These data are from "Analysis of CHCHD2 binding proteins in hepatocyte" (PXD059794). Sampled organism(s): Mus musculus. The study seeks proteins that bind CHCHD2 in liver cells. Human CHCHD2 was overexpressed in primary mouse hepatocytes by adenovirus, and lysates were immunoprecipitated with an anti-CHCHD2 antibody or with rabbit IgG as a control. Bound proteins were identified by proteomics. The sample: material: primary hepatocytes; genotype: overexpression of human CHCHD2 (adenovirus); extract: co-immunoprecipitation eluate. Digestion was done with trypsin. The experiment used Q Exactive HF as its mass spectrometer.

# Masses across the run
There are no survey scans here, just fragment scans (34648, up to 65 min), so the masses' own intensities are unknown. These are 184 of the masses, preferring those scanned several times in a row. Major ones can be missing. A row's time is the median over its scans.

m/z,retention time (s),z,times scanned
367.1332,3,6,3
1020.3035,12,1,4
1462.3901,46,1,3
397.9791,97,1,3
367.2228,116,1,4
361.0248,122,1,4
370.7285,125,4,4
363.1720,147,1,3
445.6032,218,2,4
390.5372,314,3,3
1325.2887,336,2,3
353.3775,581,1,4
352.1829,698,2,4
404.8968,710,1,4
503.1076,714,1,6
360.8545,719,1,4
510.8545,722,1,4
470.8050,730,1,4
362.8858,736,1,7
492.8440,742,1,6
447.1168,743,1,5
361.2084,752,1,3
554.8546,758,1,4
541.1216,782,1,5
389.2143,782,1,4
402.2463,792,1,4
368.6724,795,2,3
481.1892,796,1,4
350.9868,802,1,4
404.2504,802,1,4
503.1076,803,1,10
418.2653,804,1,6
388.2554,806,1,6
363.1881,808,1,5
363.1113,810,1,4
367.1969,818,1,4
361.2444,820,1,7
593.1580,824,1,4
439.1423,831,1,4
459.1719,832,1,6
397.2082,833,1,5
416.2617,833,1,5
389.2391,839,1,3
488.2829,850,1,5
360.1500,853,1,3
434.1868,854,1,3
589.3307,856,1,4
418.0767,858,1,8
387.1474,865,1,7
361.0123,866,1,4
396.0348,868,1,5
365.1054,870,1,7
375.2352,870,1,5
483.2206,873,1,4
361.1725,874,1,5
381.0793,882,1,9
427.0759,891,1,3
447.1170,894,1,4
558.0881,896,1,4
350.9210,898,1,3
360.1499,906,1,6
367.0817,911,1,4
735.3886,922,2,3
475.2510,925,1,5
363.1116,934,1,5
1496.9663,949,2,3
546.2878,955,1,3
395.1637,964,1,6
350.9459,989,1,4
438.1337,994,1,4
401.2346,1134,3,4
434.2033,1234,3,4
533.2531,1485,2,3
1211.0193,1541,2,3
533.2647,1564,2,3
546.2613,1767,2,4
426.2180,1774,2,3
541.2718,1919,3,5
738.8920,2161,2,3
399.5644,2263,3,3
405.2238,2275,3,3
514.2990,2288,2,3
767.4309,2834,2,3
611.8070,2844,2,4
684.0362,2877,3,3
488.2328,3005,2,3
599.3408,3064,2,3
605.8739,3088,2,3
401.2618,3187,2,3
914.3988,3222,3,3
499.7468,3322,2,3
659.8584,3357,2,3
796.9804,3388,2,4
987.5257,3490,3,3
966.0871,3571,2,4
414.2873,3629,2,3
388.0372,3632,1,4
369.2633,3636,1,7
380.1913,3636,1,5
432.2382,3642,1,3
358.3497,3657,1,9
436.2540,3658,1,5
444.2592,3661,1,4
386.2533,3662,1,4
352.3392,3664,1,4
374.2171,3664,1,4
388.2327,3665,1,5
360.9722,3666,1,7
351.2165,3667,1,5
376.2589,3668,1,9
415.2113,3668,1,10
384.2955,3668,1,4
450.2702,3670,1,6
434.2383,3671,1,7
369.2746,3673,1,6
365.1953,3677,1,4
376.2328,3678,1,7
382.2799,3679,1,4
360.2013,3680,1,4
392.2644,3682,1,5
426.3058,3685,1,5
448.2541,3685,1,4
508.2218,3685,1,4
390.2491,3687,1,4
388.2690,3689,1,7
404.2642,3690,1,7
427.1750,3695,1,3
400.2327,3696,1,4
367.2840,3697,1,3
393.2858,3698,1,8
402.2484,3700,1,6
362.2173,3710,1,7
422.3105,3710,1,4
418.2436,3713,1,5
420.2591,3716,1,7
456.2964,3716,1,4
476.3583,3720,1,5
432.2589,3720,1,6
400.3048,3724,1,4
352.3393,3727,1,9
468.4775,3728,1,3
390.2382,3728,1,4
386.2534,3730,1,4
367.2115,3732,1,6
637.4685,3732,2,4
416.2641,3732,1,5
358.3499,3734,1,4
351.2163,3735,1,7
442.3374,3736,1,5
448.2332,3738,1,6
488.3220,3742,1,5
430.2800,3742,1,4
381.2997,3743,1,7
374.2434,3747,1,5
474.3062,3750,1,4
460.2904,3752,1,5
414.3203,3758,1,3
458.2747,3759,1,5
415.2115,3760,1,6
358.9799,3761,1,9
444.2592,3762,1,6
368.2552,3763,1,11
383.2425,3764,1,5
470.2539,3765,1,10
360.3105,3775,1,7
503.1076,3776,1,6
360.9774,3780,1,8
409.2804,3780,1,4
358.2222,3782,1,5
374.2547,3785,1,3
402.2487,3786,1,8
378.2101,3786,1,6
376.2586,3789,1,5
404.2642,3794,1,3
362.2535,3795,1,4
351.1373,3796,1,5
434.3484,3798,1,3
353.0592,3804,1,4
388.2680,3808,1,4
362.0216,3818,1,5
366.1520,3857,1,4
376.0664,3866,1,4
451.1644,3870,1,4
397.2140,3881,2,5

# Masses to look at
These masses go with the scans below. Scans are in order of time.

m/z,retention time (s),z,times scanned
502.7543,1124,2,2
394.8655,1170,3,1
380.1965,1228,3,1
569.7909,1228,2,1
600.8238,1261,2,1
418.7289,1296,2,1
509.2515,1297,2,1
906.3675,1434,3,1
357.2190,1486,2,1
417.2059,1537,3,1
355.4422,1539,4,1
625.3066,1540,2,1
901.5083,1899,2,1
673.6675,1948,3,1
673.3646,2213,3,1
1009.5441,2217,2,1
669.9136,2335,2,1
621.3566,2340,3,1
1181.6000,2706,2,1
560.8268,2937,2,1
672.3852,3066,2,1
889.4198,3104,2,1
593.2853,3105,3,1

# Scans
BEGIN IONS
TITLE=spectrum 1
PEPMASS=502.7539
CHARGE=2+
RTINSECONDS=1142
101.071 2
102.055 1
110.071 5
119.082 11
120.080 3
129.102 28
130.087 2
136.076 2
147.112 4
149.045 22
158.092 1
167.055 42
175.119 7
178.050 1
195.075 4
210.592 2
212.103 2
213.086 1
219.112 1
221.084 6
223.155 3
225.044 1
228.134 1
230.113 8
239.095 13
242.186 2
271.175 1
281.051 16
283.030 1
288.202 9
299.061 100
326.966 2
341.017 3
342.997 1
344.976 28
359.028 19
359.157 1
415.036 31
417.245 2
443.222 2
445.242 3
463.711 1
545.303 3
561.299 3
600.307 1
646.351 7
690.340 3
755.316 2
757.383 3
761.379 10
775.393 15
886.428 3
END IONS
Matches:
1. TQETQEIR (probable)
Explained peaks: y1 (175.119), y2 (288.202), y3 (417.245), y4 (545.303), y5 (646.351), y6 (775.393), b2 (230.113), b3 (359.157), y1-NH3 (158.092), y2-NH3 (271.175), y6-H2O (757.383), y7-NH3 (886.428), y7-H2O(2+) (443.222), b2-H2O (212.103), b2-NH3 (213.086), imm. Q (101.071), imm. E (102.055)

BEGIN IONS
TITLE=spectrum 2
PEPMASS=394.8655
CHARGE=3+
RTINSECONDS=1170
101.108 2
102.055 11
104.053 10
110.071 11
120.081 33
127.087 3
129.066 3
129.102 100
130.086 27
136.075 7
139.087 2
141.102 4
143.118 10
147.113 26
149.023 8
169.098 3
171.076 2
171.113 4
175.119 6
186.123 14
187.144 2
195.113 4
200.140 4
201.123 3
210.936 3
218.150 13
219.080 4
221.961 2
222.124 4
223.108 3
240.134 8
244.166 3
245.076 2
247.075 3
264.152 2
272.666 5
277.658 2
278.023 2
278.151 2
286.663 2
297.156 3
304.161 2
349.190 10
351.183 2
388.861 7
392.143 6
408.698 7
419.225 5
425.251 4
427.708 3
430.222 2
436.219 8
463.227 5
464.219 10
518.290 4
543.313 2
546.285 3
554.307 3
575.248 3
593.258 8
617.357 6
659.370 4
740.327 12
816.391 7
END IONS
Matches:
1. EKGKFEDMAK (secure)
Explained peaks: y1 (147.113), y2 (218.150), y3 (349.190), y4 (464.219), y5 (593.258), y6 (740.327), y8(2+) (463.227), y1-H2O (129.102), y1-NH3 (130.086), y2-H2O (200.140), y2-NH3 (201.123), y5-H2O (575.248), b2-H2O (240.134), b3-H2O (297.156), b4-H2O (425.251), b5-H2O(2+) (286.663), b6-H2O(2+) (351.183), b7-H2O (816.391), b7-H2O(2+) (408.698), a1 (102.055), prec-H2O(3+) (388.861), KG internal (186.123), DM-CO internal (219.080), ED internal (245.076), DM internal (247.075), FED internal (392.143), imm. K (101.108), imm. M (104.053), imm. F (120.081)

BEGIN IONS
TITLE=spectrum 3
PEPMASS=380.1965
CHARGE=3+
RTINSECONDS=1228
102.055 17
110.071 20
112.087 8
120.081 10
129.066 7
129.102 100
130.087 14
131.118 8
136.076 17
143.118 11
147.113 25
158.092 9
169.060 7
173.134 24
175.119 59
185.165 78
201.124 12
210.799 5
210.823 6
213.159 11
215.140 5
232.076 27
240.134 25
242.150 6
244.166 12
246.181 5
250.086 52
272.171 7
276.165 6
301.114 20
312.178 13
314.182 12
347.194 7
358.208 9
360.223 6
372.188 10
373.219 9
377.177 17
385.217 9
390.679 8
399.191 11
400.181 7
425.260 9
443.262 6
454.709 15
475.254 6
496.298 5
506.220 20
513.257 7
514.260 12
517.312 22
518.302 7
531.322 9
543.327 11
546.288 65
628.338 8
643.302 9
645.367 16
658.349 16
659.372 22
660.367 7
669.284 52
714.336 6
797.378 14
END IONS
Matches:
1. LVEKYESDR (secure)
Explained peaks: y1 (175.119), y3 (377.177), y4 (506.220), y5 (669.284), y6 (797.378), y6(2+) (399.191), b2 (213.159), y1-NH3 (158.092), y6-NH3(2+) (390.679), y7-H2O(2+) (454.709), a2 (185.165), imm. E (102.055), imm. R-NH3 (112.087), imm. Y (136.076)

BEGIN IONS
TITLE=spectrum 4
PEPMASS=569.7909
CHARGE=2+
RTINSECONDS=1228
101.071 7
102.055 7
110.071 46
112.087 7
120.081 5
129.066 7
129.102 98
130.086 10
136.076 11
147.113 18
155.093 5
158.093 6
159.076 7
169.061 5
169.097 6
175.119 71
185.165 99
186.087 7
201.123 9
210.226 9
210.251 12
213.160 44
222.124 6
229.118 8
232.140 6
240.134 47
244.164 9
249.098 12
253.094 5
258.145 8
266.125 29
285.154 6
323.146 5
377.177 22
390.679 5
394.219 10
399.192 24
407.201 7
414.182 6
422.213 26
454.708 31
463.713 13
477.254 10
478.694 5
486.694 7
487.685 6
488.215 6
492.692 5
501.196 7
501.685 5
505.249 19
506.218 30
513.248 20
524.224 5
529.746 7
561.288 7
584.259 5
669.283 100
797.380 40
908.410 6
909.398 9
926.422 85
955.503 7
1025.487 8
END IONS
The same neutral mass as scan 3, at another charge and at about the same time. Recurring here: scan 3's b2, y1, y3, y4, y5, y6 and y6(2+).
Matches:
1. LVEKYESDR (secure)
Explained peaks: y1 (175.119), y3 (377.177), y4 (506.218), y5 (669.283), y6 (797.380), y6(2+) (399.192), y7 (926.422), y7(2+) (463.713), y8 (1025.487), y8(2+) (513.248), b2 (213.160), y1-NH3 (158.093), y6-NH3(2+) (390.679), y7-H2O (908.410), y7-NH3 (909.398), y7-H2O(2+) (454.708), a2 (185.165), VE-CO internal (201.123), VE internal (229.118), EK-H2O internal (240.134), EK internal (258.145), imm. E (102.055), imm. R-NH3 (112.087), imm. Y (136.076)

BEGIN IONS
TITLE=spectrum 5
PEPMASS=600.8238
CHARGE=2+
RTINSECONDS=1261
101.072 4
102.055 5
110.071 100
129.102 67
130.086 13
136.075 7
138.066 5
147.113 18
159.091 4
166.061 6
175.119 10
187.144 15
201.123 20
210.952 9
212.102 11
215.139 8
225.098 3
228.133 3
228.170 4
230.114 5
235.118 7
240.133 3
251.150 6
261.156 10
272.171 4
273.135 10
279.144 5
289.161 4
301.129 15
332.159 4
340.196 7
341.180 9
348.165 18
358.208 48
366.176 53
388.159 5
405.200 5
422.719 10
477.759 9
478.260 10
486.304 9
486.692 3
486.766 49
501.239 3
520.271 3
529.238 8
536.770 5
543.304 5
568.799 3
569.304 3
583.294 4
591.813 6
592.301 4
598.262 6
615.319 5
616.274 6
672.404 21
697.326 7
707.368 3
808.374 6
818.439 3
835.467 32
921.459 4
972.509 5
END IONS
Matches:
1. DIHYSVKPNK (secure)
Explained peaks: y1 (147.113), y2 (261.156), y3 (358.208), y4 (486.304), y6 (672.404), y7 (835.467), y8(2+) (486.766), y9(2+) (543.304), b3 (366.176), b4 (529.238), b5 (616.274), y1-H2O (129.102), y1-NH3 (130.086), y3-H2O (340.196), y3-NH3 (341.180), y7-NH3 (818.439), y8-H2O(2+) (477.759), y8-NH3(2+) (478.260), b3-H2O (348.165), b5-H2O (598.262), b6-H2O (697.326), a2 (201.123), prec-H2O(2+) (591.813), prec-NH3(2+) (592.301), PN internal (212.102), VK internal (228.170), IH internal (251.150), HY-CO internal (273.135), HY internal (301.129), HYS internal (388.159), imm. H (110.071), imm. Y (136.075)

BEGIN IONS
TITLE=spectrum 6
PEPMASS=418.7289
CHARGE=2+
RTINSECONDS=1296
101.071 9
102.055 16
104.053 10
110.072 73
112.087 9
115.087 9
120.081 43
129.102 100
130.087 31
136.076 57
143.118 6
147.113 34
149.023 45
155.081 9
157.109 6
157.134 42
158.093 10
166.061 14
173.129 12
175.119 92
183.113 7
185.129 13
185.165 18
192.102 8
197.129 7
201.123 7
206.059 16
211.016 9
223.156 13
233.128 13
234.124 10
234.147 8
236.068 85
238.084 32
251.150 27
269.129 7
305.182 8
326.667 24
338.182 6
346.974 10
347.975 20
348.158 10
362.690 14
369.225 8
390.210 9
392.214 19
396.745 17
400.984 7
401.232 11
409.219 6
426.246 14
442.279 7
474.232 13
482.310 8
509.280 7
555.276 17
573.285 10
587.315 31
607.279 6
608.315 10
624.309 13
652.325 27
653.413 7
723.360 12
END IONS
Matches:
1. IAPYSASK (secure)
Explained peaks: y1 (147.113), y2 (234.147), y3 (305.182), y4 (392.214), y5 (555.276), y6 (652.325), y6(2+) (326.667), y7 (723.360), b2 (185.129), y1-H2O (129.102), y1-NH3 (130.087), a2 (157.134), PYS internal (348.158), imm. Y (136.076)

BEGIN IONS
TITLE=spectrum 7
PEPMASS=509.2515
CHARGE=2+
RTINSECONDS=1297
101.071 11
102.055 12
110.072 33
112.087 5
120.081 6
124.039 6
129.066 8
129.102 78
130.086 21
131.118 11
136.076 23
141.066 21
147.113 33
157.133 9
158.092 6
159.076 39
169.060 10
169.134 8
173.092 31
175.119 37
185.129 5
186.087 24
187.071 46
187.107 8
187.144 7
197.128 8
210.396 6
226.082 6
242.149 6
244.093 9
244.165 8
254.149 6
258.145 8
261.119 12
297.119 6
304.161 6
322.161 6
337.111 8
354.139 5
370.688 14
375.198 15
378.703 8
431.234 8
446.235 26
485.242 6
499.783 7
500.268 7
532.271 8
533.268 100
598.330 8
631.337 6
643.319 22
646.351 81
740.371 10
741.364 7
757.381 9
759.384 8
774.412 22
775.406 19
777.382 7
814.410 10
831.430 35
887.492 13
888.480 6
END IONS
Matches:
1. GEGQLSAAER (secure)
Explained peaks: y1 (175.119), y2 (304.161), y3 (375.198), y4 (446.235), y5 (533.268), y6 (646.351), y7 (774.412), y8 (831.430), b2 (187.071), b3 (244.093), y1-NH3 (158.092), y7-NH3 (757.381), y7-H2O(2+) (378.703), y8-NH3 (814.410), b2-H2O (169.060), b3-H2O (226.082), b4-H2O (354.139), a2 (159.076), GQ internal (186.087), QL internal (242.149), imm. Q (101.071), imm. E (102.055), imm. R-NH3 (112.087)

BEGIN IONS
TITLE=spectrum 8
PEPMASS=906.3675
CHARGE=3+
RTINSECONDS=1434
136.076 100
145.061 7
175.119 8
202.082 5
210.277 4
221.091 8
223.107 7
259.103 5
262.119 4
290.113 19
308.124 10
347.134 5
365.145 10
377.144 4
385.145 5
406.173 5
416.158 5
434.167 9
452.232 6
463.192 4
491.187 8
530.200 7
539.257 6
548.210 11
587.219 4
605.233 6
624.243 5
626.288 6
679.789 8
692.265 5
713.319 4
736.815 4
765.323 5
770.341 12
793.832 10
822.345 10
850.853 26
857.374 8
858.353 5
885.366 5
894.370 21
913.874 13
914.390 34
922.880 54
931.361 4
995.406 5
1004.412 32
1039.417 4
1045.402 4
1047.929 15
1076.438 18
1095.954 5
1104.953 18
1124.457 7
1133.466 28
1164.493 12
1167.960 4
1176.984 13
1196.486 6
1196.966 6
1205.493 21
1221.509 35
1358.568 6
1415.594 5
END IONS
Matches: no reliable match

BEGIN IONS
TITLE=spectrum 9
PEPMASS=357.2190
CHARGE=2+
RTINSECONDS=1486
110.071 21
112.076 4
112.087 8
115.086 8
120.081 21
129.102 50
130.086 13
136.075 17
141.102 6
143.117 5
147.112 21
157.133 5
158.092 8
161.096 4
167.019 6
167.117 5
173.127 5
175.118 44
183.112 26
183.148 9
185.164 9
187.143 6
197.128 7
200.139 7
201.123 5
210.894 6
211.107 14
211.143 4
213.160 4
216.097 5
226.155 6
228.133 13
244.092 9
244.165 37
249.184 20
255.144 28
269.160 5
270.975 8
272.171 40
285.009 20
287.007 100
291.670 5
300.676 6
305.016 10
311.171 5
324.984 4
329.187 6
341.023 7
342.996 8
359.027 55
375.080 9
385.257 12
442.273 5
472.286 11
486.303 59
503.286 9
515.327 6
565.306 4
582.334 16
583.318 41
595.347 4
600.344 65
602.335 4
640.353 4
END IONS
Matches:
1. IAGSLPR (probable)
Explained peaks: y1 (175.118), y2 (272.171), y3 (385.257), y4 (472.286), y6 (600.344), y6(2+) (300.676), y1-NH3 (158.092), y2-NH3 (255.144), y4-NH3(2+) (228.133), y6-H2O (582.334), y6-NH3 (583.318), y6-H2O(2+) (291.670), b2-H2O (167.117), b4-H2O (311.171), a2 (157.133), AGS internal (216.097), imm. R-NH3 (112.087)

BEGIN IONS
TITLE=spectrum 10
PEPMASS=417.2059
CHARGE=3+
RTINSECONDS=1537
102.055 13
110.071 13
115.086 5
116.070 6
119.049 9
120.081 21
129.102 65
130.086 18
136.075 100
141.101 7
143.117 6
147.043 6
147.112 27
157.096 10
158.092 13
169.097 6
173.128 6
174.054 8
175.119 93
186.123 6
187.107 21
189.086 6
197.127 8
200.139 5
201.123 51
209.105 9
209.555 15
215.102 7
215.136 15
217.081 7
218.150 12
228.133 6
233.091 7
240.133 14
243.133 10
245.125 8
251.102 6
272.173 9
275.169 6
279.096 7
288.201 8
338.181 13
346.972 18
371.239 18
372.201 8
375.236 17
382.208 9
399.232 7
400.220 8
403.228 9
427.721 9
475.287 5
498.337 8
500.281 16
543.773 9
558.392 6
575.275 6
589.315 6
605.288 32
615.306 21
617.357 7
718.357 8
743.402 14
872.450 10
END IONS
Matches:
1. YDVEKDEPVR (secure)
Explained peaks: y1 (175.119), y3 (371.239), y3(2+) (186.123), y4 (500.281), y5 (615.306), y6 (743.402), y6(2+) (372.201), y7 (872.450), y9(2+) (543.773), b2 (279.096), y1-NH3 (158.092), y7-H2O(2+) (427.721), a2 (251.102), imm. E (102.055), imm. Y (136.075)

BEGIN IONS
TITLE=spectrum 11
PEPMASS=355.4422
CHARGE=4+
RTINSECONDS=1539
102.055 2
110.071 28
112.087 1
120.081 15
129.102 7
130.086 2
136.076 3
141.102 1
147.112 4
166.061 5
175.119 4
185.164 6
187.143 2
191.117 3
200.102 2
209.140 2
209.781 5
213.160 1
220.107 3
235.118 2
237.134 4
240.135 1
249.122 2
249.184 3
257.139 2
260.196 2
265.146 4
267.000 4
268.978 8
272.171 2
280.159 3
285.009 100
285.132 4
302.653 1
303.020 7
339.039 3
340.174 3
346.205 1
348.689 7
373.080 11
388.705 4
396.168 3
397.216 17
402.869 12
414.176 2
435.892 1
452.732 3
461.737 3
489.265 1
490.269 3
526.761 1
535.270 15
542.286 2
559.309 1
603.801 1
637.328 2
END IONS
Matches:
1. LVHFEPHMRPR (secure)
Explained peaks: y1 (175.119), y2 (272.171), y4 (559.309), y4(2+) (280.159), y5(2+) (348.689), y6(2+) (397.216), y6(3+) (265.146), y7(2+) (461.737), y8(2+) (535.270), y9(2+) (603.801), y9(3+) (402.869), y10(3+) (435.892), b2 (213.160), y4-NH3 (542.286), y5-NH3(2+) (340.174), y6-NH3(2+) (388.705), y7-H2O(2+) (452.732), y8-NH3(2+) (526.761), a2 (185.164), HFE-H2O internal (396.168), HFE internal (414.176), imm. E (102.055), imm. H (110.071), imm. R-NH3 (112.087), imm. F (120.081)

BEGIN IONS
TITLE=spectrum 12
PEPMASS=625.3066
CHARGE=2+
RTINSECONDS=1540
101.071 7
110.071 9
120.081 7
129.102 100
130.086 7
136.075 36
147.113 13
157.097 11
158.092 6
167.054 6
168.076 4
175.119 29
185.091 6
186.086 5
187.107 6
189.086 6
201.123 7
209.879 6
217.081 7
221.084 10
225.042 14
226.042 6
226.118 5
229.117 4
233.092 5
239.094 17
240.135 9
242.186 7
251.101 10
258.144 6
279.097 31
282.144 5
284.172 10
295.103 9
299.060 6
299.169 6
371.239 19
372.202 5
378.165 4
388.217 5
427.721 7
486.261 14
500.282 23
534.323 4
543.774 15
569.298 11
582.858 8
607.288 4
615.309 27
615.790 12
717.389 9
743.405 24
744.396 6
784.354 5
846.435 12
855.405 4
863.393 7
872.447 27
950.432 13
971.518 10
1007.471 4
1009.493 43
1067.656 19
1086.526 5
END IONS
Same neutral mass as scan 10, at another charge and at about the same time. Recurring here: scan 10's y1, y3, y4, y5, y6, y6(2+), y7 and y9(2+).
Matches:
1. YDVEKDEPVR (secure)
Explained peaks: y1 (175.119), y3 (371.239), y4 (500.282), y5 (615.309), y6 (743.405), y6(2+) (372.202), y7 (872.447), y8 (971.518), y8(2+) (486.261), y9(2+) (543.774), b2 (279.097), b3 (378.165), y1-NH3 (158.092), y7-H2O(2+) (427.721), a2 (251.101), imm. Y (136.075)

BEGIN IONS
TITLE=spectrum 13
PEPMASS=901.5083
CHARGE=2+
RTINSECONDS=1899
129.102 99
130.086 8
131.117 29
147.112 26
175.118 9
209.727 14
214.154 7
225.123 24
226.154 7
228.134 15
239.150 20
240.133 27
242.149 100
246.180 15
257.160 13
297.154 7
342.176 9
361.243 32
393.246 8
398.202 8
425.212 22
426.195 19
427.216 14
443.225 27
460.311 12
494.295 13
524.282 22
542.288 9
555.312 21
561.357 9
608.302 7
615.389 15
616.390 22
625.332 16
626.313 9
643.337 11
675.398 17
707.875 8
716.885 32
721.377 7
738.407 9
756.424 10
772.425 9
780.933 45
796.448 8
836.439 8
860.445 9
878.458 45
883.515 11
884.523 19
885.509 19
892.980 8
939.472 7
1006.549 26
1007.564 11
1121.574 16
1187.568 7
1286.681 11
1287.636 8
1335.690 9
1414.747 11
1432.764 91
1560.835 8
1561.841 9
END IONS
Matches:
1. IQKPTLDKPSAETFVK (secure)
Explained peaks: y1 (147.112), y2 (246.180), y3 (393.246), y4 (494.295), y8 (878.458), y9 (1006.549), y10 (1121.574), y13 (1432.764), y13(2+) (716.885), y14(2+) (780.933), b2 (242.149), b7 (796.448), y1-H2O (129.102), y1-NH3 (130.086), y8-H2O (860.445), y13-H2O (1414.747), y13-H2O(2+) (707.875), y14-NH3(2+) (772.425), y15-NH3(2+) (836.439), b2-NH3 (225.123), a2 (214.154), prec-NH3(2+) (892.980), KP internal (226.154), QK internal (257.160), PTLD internal (427.216), PTLDK internal (555.312)

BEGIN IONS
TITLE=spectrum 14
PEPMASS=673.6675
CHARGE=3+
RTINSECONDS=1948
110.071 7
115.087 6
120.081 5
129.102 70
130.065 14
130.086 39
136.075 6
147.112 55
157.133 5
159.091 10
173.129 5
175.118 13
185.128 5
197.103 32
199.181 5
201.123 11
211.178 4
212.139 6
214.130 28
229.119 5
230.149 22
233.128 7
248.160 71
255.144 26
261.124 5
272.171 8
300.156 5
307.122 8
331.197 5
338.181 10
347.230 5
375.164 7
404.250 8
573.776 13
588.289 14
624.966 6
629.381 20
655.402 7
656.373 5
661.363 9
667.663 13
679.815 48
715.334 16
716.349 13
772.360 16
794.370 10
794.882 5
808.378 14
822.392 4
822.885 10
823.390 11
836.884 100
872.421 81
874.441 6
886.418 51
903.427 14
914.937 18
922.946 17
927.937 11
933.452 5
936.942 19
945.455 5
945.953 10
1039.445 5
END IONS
Matches:
1. GRPYNPSMSRPDAWGVTK (secure)
Explained peaks: y1 (147.112), y2 (248.160), y3 (347.230), y4 (404.250), y6 (661.363), y13(2+) (716.349), b2 (214.130), b5 (588.289), b10(2+) (573.776), b12(2+) (679.815), b13(2+) (715.334), b14(2+) (808.378), b15(2+) (836.884), b16(2+) (886.418), b17(2+) (936.942), y1-H2O (129.102), y1-NH3 (130.086), y2-H2O (230.149), b2-NH3 (197.103), b17-H2O(2+) (927.937), prec-H2O(3+) (667.663), VT-CO internal (173.129), VT internal (201.123), PY-CO internal (233.128), PY internal (261.124), PYN internal (375.164), imm. Y (136.075), imm. W (159.091)

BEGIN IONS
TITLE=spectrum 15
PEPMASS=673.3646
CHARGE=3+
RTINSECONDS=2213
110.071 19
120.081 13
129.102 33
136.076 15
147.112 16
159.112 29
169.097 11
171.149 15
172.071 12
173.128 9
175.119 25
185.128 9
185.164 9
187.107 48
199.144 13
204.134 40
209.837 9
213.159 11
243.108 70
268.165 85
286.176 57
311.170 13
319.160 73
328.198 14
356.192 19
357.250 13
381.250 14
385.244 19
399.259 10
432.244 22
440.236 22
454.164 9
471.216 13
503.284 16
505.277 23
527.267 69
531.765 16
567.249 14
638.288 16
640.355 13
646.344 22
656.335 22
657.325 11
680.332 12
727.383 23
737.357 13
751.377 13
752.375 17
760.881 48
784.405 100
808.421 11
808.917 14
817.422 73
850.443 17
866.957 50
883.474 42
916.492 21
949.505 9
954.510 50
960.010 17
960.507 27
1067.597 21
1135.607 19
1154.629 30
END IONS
Matches:
1. VSVVLGGDHSLAVGSISGHAR (secure)
Explained peaks: y1 (175.119), y4 (440.236), y5 (527.267), y6 (640.355), y7 (727.383), y8 (784.405), y9 (883.474), y10 (954.510), y11 (1067.597), y12 (1154.629), y16(2+) (760.881), y17(2+) (817.422), y18(2+) (866.957), y19(2+) (916.492), y20(2+) (960.010), b2 (187.107), b3 (286.176), b4 (385.244), b12 (1135.607), y16-NH3(2+) (752.375), y17-H2O(2+) (808.421), y17-NH3(2+) (808.917), b2-H2O (169.097), b3-H2O (268.165), a2 (159.112), a4 (357.250), VV-CO internal (171.149), LA internal (185.128), VL-CO internal (185.164), VV internal (199.144), VL internal (213.159), SVVL internal (399.259), imm. H (110.071), y20(2+) 13C (960.507)

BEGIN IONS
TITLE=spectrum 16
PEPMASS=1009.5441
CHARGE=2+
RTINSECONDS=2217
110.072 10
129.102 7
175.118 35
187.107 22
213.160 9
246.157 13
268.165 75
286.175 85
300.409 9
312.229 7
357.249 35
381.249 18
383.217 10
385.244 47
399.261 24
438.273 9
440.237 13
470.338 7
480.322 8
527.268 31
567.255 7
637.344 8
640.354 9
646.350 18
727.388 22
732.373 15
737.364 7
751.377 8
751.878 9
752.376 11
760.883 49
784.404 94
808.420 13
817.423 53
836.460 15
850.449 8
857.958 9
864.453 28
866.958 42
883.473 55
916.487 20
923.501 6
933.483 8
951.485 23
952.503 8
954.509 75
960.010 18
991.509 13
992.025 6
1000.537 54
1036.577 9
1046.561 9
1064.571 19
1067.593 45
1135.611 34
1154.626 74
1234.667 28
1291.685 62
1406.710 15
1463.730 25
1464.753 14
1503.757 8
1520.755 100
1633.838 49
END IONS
Same neutral mass as scan 15, in a different charge state and at about the same time. Shared peaks include scan 15's y10, y11, y12, y16(2+), y17(2+), y18(2+), y19(2+) and y20(2+).
Matches:
1. VSVVLGGDHSLAVGSISGHAR (secure)
Explained peaks: y1 (175.118), y2 (246.157), y3 (383.217), y4 (440.237), y5 (527.268), y6 (640.354), y8 (784.404), y9 (883.473), y10 (954.509), y11 (1067.593), y12 (1154.626), y14 (1406.710), y15 (1463.730), y15(2+) (732.373), y16 (1520.755), y16(2+) (760.883), y17 (1633.838), y17(2+) (817.423), y18(2+) (866.958), y19(2+) (916.487), y20(2+) (960.010), b2 (187.107), b3 (286.175), b4 (385.244), b9 (864.453), b10 (951.485), b11 (1064.571), b12 (1135.611), b13 (1234.667), b14 (1291.685), b14(2+) (646.350), y16-H2O(2+) (751.878), y17-H2O(2+) (808.420), y18-H2O(2+) (857.958), b3-H2O (268.165), b5-H2O (480.322), b10-H2O (933.483), b11-H2O (1046.561), b14-H2O(2+) (637.344), a4 (357.249), a9 (836.460), a11 (1036.577), prec-H2O(2+) (1000.537), VL internal (213.160), VVL internal (312.229), SVVL internal (399.261), imm. H (110.072), y16-H2O(2+) 13C (752.376)

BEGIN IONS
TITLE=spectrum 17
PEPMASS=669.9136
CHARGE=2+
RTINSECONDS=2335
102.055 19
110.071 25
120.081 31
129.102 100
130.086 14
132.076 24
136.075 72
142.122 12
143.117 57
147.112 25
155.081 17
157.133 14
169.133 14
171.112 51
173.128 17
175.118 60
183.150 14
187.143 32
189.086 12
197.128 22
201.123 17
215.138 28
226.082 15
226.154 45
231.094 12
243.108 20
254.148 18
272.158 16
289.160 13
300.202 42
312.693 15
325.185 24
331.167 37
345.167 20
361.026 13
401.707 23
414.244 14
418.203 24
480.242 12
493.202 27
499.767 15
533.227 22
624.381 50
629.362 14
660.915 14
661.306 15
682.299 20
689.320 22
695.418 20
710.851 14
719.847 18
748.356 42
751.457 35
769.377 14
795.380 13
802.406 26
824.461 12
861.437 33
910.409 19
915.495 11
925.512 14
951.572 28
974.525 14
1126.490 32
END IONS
Matches: not identified

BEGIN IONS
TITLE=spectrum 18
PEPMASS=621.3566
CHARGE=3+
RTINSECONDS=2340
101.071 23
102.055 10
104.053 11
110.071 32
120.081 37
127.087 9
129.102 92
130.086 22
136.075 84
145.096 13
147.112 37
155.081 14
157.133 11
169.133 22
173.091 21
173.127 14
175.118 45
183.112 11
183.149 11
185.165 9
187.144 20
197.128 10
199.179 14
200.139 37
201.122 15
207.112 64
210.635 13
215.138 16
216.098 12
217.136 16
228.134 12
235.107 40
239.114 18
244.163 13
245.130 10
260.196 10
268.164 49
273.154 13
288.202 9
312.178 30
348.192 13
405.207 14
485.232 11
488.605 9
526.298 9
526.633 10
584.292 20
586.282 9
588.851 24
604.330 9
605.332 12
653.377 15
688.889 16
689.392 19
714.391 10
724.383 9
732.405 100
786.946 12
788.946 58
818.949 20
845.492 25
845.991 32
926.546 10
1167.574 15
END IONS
Matches:
1. ATLLSAEHIVIATGGRPR (secure)
Explained peaks: y1 (175.118), y7 (714.391), y9 (926.546), y11(2+) (588.851), y12(2+) (653.377), y13(2+) (688.889), y14(2+) (732.405), y15(2+) (788.946), y15(3+) (526.298), y16(2+) (845.492), b2 (173.091), b14(2+) (689.392), b2-H2O (155.081), b3-H2O (268.164), b16-H2O(2+) (786.946), a2 (145.096), TGG internal (216.098), imm. E (102.055), imm. H (110.071), y15(3+) 13C (526.633), y16(2+) 13C (845.991)

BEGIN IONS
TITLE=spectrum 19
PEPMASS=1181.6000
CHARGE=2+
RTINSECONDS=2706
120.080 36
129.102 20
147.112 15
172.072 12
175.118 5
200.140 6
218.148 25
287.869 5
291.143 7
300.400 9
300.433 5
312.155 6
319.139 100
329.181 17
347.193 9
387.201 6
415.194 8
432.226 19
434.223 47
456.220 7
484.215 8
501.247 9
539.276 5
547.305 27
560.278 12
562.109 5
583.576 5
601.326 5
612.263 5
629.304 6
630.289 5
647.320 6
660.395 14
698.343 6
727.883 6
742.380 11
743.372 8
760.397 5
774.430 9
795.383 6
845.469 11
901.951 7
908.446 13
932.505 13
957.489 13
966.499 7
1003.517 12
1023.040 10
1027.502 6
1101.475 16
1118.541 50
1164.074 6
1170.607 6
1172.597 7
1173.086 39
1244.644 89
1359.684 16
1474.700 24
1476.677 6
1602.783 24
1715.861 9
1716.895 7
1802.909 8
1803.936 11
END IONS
Matches:
1. NGFIQSLKDDPSQSTNVLGE(+14.02)AK (outside chance)
Explained peaks: y1 (147.112), y2 (218.148), y8 (845.469), y9 (932.505), y12 (1244.644), y13 (1359.684), y14 (1474.700), y15 (1602.783), y16 (1715.861), y17 (1802.909), y17(2+) (901.951), b2 (172.072), b3 (319.139), b4 (432.226), b5 (560.278), b6 (647.320), b7 (760.397), b9 (1003.517), b10 (1118.541), y1-H2O (129.102), y2-H2O (200.140), y18-NH3(2+) (957.489), b4-NH3 (415.194), b6-H2O (629.304), b6-NH3 (630.289), b7-H2O (742.380), b7-NH3 (743.372), a3 (291.143), prec-H2O(2+) (1172.597), prec-NH3(2+) (1173.086), IQS internal (329.181), imm. F (120.080)

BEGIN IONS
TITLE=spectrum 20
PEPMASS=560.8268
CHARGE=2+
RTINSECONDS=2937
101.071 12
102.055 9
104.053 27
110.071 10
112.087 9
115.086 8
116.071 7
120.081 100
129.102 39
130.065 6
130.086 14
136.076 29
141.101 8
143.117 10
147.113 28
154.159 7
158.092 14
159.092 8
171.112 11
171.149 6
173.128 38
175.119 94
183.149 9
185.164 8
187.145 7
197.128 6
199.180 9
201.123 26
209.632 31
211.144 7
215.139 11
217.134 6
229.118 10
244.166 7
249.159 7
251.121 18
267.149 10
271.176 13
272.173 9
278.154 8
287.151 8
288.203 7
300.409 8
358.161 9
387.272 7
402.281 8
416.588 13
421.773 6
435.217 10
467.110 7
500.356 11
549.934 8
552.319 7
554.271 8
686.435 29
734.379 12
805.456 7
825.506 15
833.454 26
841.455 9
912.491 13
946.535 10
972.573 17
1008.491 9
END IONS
Matches:
1. MFRWLVLR (secure)
Explained peaks: y1 (175.119), y2 (288.203), y3 (387.272), y4 (500.356), y5 (686.435), y6(2+) (421.773), b3 (435.217), b5 (734.379), b6 (833.454), b7 (946.535), y1-NH3 (158.092), y2-NH3 (271.176), y6-NH3 (825.506), y7-NH3 (972.573), a2 (251.121), a6 (805.456), prec-NH3(2+) (552.319), imm. M (104.053), imm. R-NH3 (112.087), imm. F (120.081), imm. W (159.092)

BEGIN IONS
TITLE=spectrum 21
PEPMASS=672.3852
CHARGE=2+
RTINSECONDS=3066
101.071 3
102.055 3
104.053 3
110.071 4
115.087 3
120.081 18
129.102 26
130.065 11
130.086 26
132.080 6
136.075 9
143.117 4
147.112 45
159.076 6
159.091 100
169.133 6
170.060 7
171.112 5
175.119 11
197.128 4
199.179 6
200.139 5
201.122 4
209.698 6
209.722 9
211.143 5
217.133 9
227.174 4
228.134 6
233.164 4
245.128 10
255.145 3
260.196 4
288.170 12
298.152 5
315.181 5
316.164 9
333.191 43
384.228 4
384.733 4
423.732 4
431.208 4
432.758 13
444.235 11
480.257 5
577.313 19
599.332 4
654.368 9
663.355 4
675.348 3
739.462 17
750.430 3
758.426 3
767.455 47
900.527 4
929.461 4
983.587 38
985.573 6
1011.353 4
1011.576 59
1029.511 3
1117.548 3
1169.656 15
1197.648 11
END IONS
Matches:
1. WTRPLLPFWK (secure)
Explained peaks: y1 (147.112), y2 (333.191), y3 (480.257), y4 (577.313), y7 (900.527), b3 (444.235), b5 (654.368), b6 (767.455), b6(2+) (384.228), b7(2+) (432.758), b8 (1011.576), b9 (1197.648), b9(2+) (599.332), y1-H2O (129.102), y1-NH3 (130.086), y2-H2O (315.181), y2-NH3 (316.164), b6-NH3 (750.430), a6 (739.462), a8 (983.587), a9 (1169.656), LL-CO internal (199.179), PL internal (211.143), PF-CO internal (217.133), LL internal (227.174), PF internal (245.128), PFW internal (431.208), imm. F (120.081), imm. W (159.091)

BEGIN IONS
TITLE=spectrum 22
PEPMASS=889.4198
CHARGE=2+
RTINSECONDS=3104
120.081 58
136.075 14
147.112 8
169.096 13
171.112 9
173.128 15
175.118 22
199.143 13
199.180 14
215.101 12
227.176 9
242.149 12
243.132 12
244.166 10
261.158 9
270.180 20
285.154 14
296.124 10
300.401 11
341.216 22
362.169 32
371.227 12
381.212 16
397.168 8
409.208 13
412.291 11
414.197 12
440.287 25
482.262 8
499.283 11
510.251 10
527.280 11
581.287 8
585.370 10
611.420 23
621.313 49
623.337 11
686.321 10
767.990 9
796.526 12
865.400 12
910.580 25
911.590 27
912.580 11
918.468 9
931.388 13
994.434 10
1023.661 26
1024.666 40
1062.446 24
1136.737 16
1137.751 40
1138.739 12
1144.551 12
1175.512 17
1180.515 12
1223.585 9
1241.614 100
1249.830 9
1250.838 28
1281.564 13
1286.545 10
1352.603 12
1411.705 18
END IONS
Matches:
1. VDFLQLMM(+15.99)NAHNNSK (outside chance)
2. VDFLQLMMNSHNNSK (outside chance)
The evidence is split between these peptides.
Explained peaks under the best match: y1 (147.112), y8 (931.388), y9 (1062.446), y10 (1175.512), b2 (215.101), b3 (362.169), y5-H2O (581.287), y11-NH3 (1286.545), imm. F (120.081)

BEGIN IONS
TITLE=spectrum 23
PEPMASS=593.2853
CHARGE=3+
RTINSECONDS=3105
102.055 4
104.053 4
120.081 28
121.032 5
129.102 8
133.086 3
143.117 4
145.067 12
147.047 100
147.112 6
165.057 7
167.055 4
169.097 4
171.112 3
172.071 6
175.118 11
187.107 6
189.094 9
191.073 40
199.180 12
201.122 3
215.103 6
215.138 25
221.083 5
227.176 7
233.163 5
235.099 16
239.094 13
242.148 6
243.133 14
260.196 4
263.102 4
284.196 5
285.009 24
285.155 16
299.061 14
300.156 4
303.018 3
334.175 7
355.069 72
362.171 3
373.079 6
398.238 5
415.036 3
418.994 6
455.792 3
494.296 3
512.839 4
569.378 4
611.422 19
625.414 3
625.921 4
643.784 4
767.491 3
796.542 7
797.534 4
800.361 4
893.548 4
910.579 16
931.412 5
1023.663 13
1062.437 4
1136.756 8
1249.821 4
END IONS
Matches:
1. VDFLQLMMNSHNNSK (probable)
Explained peaks: y1 (147.112), y7 (800.361), y8 (931.412), y9 (1062.437), b2 (215.103), b3 (362.171), y1-H2O (129.102), y11-NH3(2+) (643.784), a2 (187.107), a3 (334.175), imm. M (104.053), imm. F (120.081)
Another precursor seems to contribute: IENGLLLLNGKPLLIR [z=3] - y1 (175.118), b2 (243.133), y5 (611.422), y7 (796.542), y8 (910.579), y9 (1023.663), y10 (1136.756)

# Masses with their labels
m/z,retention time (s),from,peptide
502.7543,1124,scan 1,TQETQEIR
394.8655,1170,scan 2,EKGKFEDMAK
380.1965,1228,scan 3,LVEKYESDR
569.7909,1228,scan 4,LVEKYESDR
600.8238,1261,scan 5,DIHYSVKPNK
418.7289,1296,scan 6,IAPYSASK
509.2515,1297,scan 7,GEGQLSAAER
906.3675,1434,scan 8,unlabelled
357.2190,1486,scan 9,IAGSLPR
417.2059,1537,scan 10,YDVEKDEPVR
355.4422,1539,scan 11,LVHFEPHMRPR
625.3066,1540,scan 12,YDVEKDEPVR
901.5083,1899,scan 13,IQKPTLDKPSAETFVK
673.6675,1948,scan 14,GRPYNPSMSRPDAWGVTK
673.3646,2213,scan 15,VSVVLGGDHSLAVGSISGHAR
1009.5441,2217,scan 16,VSVVLGGDHSLAVGSISGHAR
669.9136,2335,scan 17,unlabelled
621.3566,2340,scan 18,ATLLSAEHIVIATGGRPR
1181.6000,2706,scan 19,NGFIQSLKDDPSQSTNVLGE(+14.02)AK (only a guess)
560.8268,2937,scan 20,MFRWLVLR
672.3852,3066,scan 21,WTRPLLPFWK
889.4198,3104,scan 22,VDFLQLMM(+15.99)NAHNNSK (only a guess)
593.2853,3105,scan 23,VDFLQLMMNSHNNSK